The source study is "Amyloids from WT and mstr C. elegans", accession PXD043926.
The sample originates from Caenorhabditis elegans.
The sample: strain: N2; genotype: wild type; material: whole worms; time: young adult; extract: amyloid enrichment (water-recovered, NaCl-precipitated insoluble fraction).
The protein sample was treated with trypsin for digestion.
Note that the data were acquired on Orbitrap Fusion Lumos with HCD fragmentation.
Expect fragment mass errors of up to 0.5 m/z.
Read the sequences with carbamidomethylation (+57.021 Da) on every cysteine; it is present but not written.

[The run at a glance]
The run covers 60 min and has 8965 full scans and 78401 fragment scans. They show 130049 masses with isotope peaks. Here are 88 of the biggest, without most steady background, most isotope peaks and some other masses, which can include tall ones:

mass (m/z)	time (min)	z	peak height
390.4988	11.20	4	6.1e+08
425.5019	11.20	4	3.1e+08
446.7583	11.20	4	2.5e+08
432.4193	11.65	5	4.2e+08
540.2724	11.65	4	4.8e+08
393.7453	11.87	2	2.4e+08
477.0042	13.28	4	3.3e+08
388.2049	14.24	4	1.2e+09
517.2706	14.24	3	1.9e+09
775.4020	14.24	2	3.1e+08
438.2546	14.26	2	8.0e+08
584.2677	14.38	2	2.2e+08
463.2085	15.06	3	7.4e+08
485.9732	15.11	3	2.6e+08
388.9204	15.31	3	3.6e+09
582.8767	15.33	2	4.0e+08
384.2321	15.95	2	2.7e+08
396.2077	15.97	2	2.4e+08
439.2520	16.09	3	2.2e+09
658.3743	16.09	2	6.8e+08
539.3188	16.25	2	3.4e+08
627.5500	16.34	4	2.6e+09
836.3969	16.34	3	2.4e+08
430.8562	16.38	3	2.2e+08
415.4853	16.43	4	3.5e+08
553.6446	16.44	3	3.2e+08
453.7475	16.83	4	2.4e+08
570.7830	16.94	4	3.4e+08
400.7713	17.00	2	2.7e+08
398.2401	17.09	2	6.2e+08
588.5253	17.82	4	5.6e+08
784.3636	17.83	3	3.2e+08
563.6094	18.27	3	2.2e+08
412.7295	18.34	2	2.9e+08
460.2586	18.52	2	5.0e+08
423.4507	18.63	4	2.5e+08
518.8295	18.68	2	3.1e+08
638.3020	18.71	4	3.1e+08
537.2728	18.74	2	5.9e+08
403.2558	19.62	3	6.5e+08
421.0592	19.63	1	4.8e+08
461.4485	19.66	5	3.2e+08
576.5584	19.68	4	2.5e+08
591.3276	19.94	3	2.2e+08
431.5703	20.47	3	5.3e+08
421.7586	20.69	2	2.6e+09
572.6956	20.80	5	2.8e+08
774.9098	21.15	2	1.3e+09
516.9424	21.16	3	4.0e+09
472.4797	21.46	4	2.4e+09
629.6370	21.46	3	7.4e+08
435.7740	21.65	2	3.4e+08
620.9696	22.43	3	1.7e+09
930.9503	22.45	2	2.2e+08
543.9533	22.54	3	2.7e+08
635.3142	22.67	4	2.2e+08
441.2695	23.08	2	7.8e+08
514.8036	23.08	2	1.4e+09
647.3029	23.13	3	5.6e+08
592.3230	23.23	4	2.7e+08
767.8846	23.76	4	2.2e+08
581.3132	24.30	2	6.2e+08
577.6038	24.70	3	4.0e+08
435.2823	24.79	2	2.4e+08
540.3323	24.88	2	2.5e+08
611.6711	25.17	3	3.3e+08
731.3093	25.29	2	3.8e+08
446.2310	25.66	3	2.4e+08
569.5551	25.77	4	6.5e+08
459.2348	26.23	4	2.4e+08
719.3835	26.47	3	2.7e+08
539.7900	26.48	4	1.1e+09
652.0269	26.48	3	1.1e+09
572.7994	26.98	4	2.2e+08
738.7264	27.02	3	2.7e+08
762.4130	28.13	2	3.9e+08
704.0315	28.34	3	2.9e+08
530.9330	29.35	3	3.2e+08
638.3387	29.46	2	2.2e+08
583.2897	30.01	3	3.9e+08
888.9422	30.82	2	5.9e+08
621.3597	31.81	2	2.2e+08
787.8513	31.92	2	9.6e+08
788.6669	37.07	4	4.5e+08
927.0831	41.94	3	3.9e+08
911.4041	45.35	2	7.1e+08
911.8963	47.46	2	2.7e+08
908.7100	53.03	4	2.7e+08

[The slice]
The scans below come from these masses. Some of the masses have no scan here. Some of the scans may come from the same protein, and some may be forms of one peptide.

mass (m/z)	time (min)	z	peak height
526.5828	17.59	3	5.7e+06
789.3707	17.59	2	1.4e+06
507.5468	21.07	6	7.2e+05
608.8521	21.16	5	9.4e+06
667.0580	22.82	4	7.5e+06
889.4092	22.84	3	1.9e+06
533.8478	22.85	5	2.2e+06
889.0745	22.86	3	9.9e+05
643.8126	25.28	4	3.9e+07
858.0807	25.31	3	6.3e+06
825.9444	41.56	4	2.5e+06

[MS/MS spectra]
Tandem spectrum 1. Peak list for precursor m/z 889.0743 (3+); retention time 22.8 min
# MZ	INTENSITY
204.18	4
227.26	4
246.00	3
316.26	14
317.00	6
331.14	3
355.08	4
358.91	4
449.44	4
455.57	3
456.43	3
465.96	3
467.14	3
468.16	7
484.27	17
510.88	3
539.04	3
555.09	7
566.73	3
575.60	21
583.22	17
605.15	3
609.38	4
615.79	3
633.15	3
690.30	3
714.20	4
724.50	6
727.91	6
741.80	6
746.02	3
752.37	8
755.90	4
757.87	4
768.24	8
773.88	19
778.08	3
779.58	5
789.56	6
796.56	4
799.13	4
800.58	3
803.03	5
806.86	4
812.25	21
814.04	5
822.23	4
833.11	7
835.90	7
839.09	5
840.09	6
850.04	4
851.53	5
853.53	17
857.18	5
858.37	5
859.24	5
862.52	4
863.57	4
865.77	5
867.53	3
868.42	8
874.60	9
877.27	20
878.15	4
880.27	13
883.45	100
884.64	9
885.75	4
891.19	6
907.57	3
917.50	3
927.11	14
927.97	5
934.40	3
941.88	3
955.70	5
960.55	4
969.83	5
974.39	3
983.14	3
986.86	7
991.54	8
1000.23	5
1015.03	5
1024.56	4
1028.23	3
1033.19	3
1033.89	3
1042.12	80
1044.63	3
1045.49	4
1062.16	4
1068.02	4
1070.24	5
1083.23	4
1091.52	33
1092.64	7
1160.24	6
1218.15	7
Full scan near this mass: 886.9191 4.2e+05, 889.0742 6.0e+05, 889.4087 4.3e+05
What each peak is:
316.26: y5 2+
575.60: y9 2+
853.53: y14 2+
927.11: y15 2+
991.54: y16 2+
1042.12: y17 2+
1091.52: y18 2+
773.88: y19 3+
812.25: y20 3+
484.27: b4
583.22: b5
883.45: parent-H2O 3+
Possible peptides:
* CADHVTEFKSILDECNDRVNSR (confidence 99%)

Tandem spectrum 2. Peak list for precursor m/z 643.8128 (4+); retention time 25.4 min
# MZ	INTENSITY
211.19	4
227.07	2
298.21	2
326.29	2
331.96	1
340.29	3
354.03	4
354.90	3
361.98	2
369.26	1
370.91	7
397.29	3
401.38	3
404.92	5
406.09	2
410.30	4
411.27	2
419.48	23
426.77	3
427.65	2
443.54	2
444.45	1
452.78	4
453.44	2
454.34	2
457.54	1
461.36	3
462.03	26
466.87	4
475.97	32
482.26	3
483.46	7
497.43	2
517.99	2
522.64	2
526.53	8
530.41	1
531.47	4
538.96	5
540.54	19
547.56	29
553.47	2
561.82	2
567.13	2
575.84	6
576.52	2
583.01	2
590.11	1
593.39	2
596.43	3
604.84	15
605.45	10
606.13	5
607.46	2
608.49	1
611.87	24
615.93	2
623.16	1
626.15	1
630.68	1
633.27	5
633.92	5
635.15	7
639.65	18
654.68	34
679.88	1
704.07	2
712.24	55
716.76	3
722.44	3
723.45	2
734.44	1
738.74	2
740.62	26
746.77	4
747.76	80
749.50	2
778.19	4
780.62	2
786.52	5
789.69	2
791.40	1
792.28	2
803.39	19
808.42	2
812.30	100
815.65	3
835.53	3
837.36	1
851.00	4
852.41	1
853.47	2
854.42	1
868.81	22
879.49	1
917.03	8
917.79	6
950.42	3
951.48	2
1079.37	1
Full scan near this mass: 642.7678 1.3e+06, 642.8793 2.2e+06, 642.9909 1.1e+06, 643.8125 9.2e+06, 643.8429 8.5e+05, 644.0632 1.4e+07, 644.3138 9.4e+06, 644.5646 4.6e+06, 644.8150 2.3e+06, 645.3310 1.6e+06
What each peak is:
547.56: y8 2+
604.84: y9 2+
712.24: y11 2+
747.76: y12 2+
812.30: y13 2+
868.81: y14 2+
917.03: y15 2+
611.87: y15 3+
354.03: b3
482.26: b4
419.48: b7 2+
950.42: b8
475.97: b8 2+
540.54: b9 2+
575.84: b10 2+
633.27: b11 2+
654.68: y10 2+ or y16 3+
740.62: b13 2+ or y18 3+
639.65: parent-H2O 4+
951.48: b8 iso1
Possible peptides:
* [+42.0106]-SSHKEEPLEADVDQLTQYRER (confidence 99%)

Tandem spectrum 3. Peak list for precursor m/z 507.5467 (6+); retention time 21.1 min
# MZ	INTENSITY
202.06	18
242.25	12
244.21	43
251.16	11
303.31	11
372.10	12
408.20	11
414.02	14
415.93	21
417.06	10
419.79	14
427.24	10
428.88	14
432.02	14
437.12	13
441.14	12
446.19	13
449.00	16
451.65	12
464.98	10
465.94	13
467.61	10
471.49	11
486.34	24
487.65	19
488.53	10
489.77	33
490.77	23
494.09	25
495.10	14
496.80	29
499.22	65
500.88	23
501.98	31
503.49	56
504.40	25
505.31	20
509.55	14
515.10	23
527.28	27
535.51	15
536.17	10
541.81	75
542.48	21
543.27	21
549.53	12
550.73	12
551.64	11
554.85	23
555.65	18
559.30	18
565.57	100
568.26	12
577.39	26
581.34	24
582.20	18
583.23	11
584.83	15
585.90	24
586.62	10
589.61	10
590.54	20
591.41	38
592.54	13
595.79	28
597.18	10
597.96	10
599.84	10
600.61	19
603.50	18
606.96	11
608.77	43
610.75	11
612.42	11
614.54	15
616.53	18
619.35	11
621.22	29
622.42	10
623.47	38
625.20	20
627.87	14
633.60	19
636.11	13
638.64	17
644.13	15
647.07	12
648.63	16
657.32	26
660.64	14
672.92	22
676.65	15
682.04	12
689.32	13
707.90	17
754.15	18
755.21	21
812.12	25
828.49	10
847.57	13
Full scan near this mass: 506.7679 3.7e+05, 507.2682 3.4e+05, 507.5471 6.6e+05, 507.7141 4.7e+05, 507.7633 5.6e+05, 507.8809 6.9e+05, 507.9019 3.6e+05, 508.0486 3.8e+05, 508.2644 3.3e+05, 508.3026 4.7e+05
What each peak is:
244.21: y2
446.19: y4
623.47: y10 2+
503.49: y12 3+
812.12: y13 2+
541.81: y13 3+
847.57: y14 2+
565.57: y14 3+
202.06: b2
608.77: b10 2+
Possible peptides:
* SNTEETCHQEMADYVHHLDHCAMPK (confidence 99%)

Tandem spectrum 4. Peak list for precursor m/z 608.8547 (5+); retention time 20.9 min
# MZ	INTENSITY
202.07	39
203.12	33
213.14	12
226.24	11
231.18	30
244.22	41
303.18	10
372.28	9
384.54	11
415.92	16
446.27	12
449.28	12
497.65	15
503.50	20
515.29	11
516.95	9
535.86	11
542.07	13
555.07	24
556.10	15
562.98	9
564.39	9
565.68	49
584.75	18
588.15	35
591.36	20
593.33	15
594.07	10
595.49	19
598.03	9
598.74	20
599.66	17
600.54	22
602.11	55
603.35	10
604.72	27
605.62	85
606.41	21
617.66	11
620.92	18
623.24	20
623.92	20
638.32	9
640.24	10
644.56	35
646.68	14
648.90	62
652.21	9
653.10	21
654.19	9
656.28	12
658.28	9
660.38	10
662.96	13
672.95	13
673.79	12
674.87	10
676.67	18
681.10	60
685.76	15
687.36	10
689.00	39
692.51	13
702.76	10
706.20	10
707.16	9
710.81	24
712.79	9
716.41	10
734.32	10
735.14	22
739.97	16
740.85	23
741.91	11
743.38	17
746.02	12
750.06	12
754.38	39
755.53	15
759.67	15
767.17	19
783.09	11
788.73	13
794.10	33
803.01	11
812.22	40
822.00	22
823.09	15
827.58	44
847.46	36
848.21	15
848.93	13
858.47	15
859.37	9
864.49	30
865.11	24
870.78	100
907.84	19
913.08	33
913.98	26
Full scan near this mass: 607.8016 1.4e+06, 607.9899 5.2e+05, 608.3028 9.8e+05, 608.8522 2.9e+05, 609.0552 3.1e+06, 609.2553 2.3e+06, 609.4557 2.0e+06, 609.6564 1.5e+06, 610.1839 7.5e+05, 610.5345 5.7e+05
Same neutral mass as scan 3, at another charge and at about the same time. Recurring here: that scan's b2, y2, y4, y13 2+ and y14 2+.
What each peak is:
244.22: y2
446.27: y4
743.38: y6
858.47: y7
754.38: y12 2+
812.22: y13 2+
847.46: y14 2+
913.08: y15 2+
827.58: y20 3+
202.07: b2
303.18: b3
848.93: b14 2+
605.62: parent-H2O 5+
859.37: y7 iso1
Possible peptides:
* SNTEETCHQEMADYVHHLDHCAMPK (confidence 99%)

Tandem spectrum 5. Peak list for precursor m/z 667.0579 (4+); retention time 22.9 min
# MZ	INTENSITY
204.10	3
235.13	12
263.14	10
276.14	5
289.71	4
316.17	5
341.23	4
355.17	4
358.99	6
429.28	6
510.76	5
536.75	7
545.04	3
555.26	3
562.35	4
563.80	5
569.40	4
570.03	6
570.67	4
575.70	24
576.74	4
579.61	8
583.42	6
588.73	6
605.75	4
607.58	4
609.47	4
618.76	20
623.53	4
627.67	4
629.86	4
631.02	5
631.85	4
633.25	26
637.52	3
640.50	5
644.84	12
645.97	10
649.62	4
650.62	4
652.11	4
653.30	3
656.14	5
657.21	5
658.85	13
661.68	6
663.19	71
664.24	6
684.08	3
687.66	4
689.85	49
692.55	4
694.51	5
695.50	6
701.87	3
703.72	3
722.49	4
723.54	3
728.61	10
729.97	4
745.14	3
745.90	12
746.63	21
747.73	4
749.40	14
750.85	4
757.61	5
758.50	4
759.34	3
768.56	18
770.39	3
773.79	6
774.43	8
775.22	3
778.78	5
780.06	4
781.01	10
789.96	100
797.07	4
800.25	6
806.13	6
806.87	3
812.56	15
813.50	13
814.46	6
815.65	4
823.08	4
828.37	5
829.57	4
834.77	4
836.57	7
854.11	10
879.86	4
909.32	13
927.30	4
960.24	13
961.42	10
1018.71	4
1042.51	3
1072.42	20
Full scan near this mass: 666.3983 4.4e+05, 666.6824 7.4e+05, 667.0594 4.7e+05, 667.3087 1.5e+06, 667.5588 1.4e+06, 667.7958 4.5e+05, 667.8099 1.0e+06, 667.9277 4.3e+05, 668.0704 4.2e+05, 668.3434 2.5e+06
What each peak is:
745.90: y12 2+
618.76: y15 3+
644.84: b11 2+
204.10: a2
960.24: b8 or b16 2+
Possible peptides:
* CADHVTEFKSILDECNDRVNSR (confidence 99%)

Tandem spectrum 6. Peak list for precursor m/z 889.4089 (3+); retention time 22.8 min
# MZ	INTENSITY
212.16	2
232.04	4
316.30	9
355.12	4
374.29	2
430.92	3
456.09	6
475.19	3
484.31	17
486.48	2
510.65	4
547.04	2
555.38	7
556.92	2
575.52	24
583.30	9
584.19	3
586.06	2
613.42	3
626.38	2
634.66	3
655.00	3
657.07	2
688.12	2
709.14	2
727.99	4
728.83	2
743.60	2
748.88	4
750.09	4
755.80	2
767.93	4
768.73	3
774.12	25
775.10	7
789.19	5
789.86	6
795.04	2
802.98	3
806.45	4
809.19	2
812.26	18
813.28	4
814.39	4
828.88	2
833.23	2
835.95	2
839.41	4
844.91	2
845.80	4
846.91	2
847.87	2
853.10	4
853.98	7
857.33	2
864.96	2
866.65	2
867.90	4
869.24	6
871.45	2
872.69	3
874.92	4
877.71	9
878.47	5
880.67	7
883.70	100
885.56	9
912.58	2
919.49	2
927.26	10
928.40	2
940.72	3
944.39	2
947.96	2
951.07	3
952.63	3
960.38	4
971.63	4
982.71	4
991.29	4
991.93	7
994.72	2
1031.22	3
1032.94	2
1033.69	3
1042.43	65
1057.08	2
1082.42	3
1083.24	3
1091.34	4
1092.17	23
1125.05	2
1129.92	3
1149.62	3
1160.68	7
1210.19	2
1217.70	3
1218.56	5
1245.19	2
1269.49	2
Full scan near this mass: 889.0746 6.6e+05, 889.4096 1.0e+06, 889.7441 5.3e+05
What each peak is:
475.19: y4
316.30: y5 2+
1149.62: y9
575.52: y9 2+
927.26: y15 2+
1042.43: y17 2+
774.12: y19 3+
812.26: y20 3+
232.04: b2
484.31: b4
583.30: b5
584.19: b5 iso1
Possible peptides:
* CADHVTEFKSILDECNDRVNSR at M+1 (confidence 98%)

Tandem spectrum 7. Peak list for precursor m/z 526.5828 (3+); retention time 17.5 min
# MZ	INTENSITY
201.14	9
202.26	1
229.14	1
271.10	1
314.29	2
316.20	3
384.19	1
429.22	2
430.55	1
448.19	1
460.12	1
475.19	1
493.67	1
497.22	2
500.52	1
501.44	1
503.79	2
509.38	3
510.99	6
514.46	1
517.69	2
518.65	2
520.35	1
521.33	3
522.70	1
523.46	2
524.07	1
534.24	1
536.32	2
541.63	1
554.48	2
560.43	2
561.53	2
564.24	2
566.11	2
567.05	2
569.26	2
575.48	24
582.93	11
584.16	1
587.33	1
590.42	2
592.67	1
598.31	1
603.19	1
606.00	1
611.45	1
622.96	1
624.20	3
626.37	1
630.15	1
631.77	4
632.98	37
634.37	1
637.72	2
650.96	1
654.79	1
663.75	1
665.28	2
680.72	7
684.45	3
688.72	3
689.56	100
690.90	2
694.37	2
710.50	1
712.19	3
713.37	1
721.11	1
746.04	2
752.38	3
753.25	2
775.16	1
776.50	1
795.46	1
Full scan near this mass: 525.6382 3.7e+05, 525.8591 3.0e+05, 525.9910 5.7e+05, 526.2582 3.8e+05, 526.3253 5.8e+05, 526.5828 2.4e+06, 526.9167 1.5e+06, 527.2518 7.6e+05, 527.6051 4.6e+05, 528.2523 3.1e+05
What each peak is:
316.20: y5 2+
510.99: y8 2+
575.48: y9 2+
632.98: y10 2+
689.56: y11 2+
201.14: b2
Possible peptides:
* SILDECNDRVNSR (confidence 99%)

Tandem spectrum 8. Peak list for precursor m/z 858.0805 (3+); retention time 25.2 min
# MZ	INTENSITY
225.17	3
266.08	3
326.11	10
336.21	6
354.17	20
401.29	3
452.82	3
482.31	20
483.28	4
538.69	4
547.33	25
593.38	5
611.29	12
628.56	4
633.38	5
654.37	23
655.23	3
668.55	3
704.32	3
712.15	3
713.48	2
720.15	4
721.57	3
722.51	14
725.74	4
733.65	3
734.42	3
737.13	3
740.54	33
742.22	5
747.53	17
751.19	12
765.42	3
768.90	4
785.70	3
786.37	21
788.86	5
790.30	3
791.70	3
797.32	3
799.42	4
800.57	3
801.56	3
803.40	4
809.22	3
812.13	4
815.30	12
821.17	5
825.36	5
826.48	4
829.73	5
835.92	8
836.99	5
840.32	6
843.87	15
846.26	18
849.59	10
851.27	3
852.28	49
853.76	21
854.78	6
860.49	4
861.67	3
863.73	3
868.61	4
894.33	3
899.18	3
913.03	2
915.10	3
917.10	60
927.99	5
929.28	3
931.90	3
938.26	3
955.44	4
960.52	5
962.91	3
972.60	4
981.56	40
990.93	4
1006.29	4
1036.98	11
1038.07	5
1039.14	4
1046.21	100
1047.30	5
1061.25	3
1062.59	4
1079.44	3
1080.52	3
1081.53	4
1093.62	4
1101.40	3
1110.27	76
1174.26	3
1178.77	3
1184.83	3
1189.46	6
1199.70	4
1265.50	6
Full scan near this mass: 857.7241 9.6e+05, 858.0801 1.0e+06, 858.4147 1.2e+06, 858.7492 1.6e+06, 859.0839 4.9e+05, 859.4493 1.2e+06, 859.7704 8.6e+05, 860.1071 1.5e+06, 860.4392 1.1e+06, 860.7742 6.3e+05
The same neutral mass as scan 2, in a different charge state and at about the same time. Shared peaks include that scan's b3, b4, y8 2+, y12 2+ and y15 2+.
What each peak is:
1093.62: y8
547.33: y8 2+
654.37: y10 2+
747.53: y12 2+
917.10: y15 2+
981.56: y16 2+
1046.21: y17 2+
1110.27: y18 2+
786.37: y19 3+
815.30: y20 3+
354.17: b3
482.31: b4
611.29: b5
1079.44: b9
1265.50: b11
1036.98: y17-H2O 2+
722.51: b6-H2O
326.11: a3
740.54: b13 2+ or y18 3+
751.19: y5 or b19-H2O 3+
1080.52: b9 iso1
Possible peptides:
* [+42.0106]-SSHKEEPLEADVDQLTQYRER (confidence 99%)

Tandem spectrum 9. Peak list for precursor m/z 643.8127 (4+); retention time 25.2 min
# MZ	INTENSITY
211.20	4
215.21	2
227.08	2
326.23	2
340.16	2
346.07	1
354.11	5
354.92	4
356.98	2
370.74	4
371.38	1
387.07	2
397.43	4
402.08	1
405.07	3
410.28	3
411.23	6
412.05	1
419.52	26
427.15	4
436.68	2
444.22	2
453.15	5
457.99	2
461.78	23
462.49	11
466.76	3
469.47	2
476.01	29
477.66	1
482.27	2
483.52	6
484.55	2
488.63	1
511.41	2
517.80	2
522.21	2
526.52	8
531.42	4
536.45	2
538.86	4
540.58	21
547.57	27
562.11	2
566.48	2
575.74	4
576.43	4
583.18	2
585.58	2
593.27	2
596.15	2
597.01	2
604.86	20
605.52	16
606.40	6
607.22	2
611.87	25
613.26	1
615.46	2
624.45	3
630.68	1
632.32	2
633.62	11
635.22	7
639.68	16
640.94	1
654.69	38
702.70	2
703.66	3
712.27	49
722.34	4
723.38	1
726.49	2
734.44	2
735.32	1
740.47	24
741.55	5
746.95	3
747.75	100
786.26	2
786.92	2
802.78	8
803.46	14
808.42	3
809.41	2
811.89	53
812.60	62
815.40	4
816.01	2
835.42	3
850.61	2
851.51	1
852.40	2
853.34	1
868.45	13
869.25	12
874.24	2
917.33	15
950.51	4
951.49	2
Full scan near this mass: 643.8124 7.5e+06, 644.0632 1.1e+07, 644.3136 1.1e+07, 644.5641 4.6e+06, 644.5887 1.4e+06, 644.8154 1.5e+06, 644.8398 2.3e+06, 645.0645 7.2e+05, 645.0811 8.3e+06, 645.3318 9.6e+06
Same precursor as scan 2 and at about the same time. Recurring here: scan 2's y8 2+, y9 2+, y11 2+, y12 2+, y13 2+, y14 2+, y15 2+ and y15 3+.
What each peak is:
547.57: y8 2+
604.86: y9 2+
712.27: y11 2+
747.75: y12 2+
811.89: y13 2+
868.45: y14 2+
917.33: y15 2+
611.87: y15 3+
354.11: b3
482.27: b4
419.52: b7 2+
950.51: b8
476.01: b8 2+
540.58: b9 2+
575.74: b10 2+
633.62: b11 2+
593.27: b5-H2O
722.34: b6-H2O
326.23: a3
654.69: y10 2+ or y16 3+
740.47: b13 2+ or b6
639.68: parent-H2O 4+
723.38: b6-H2O iso1
951.49: b8 iso1
Possible peptides:
* [+42.0106]-SSHKEEPLEADVDQLTQYRER (confidence 99%)

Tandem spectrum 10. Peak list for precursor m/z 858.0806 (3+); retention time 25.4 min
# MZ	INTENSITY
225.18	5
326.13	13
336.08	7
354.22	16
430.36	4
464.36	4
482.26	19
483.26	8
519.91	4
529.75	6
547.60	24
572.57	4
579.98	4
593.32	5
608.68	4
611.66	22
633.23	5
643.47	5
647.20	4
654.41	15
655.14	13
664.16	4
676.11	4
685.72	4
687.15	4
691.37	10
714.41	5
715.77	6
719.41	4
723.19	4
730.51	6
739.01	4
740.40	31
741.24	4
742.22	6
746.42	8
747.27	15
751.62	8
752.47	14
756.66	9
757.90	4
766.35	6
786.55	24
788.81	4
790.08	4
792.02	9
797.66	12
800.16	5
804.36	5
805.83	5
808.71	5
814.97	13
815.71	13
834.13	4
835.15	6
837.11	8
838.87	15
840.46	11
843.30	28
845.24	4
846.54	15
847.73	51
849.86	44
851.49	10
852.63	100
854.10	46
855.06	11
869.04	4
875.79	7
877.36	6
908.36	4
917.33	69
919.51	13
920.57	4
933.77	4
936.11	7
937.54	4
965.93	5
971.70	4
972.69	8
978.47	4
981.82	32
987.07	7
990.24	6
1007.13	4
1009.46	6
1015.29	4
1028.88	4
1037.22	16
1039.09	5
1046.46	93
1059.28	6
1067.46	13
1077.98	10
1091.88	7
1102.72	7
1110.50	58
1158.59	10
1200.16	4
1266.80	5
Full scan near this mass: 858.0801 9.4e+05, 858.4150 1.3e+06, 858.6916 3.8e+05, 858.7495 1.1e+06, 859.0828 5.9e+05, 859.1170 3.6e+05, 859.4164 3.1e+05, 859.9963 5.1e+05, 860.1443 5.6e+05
The same precursor as scan 8 and at about the same time. Recurring here: that scan's b4, y8 2+, y10 2+, y12 2+, y15 2+, y16 2+, y17 2+ and y18 2+.
What each peak is:
547.60: y8 2+
654.41: y10 2+
747.27: y12 2+
917.33: y15 2+
981.82: y16 2+
1046.46: y17 2+
1110.50: y18 2+
354.22: b3
482.26: b4
972.69: y16-H2O 2+
1037.22: y17-H2O 2+
593.32: b5-H2O
326.13: a3
740.40: b6 or b13 2+
483.26: b4 iso1
Possible peptides:
* [+42.0106]-SSHKEEPLEADVDQLTQYRER (confidence 99%)

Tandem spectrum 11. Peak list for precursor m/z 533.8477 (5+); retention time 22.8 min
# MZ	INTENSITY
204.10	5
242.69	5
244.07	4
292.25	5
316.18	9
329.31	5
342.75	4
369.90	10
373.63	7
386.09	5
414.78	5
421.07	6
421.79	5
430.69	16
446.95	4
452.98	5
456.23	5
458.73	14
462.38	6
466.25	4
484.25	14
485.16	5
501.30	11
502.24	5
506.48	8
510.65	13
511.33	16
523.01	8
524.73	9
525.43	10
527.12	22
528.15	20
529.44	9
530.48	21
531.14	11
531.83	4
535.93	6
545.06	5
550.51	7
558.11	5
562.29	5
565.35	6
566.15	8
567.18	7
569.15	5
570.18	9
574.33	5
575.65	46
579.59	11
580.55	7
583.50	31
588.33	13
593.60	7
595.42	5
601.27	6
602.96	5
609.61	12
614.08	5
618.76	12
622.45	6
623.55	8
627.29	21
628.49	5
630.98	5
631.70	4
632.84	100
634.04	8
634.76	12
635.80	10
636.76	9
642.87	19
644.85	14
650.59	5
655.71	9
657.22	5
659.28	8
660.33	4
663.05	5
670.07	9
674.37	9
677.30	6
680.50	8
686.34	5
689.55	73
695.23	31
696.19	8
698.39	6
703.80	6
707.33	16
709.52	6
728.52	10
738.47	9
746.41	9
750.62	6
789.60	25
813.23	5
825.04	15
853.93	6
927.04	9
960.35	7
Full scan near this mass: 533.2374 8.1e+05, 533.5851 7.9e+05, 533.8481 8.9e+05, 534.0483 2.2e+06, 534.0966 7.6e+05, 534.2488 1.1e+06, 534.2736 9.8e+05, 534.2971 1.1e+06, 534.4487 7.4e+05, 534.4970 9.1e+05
Same neutral mass as scan 1, in a different charge state and at about the same time. Recurring here: that scan's b4, b5, y9 2+ and y15 2+.
What each peak is:
746.41: y6
575.65: y9 2+
632.84: y10 2+
689.55: y11 2+
789.60: y13 2+
927.04: y15 2+
695.23: y17 3+
484.25: b4
583.50: b5
813.23: b7
588.33: b10 2+
644.85: b11 2+
204.10: a2
530.48: parent-H2O 5+
485.16: b4 iso1
Possible peptides:
* CADHVTEFKSILDECNDRVNSR (confidence 99%)

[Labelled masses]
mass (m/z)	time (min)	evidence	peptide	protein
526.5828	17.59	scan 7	SILDECNDRVNSR	Cytochrome b-c1 complex subunit 6 (O45864)
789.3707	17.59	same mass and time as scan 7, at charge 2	SILDECNDRVNSR	Cytochrome b-c1 complex subunit 6 (O45864)
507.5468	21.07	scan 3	SNTEETCHQEMADYVHHLDHCAMPK	Cytochrome b-c1 complex subunit 6 (O45864)
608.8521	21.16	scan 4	SNTEETCHQEMADYVHHLDHCAMPK	Cytochrome b-c1 complex subunit 6 (O45864)
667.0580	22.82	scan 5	CADHVTEFKSILDECNDRVNSR	Cytochrome b-c1 complex subunit 6 (O45864)
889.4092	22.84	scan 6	CADHVTEFKSILDECNDRVNSR at M+1	Cytochrome b-c1 complex subunit 6 (O45864)
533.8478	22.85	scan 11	CADHVTEFKSILDECNDRVNSR	Cytochrome b-c1 complex subunit 6 (O45864)
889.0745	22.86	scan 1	CADHVTEFKSILDECNDRVNSR	Cytochrome b-c1 complex subunit 6 (O45864)
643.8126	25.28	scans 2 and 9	[+42.0106]-SSHKEEPLEADVDQLTQYRER	Cytochrome b-c1 complex subunit 6 (O45864)
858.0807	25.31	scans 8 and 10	[+42.0106]-SSHKEEPLEADVDQLTQYRER	Cytochrome b-c1 complex subunit 6 (O45864)
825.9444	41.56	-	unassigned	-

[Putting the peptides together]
- Scans 1, 2, 3, 4, 5, 6, 7, 8, 9, 10 and 11: 4 peptides of Cytochrome b-c1 complex subunit 6 (CELE_T27E9.2, O45864). These scans cover residues 2-69 of its 75 residues.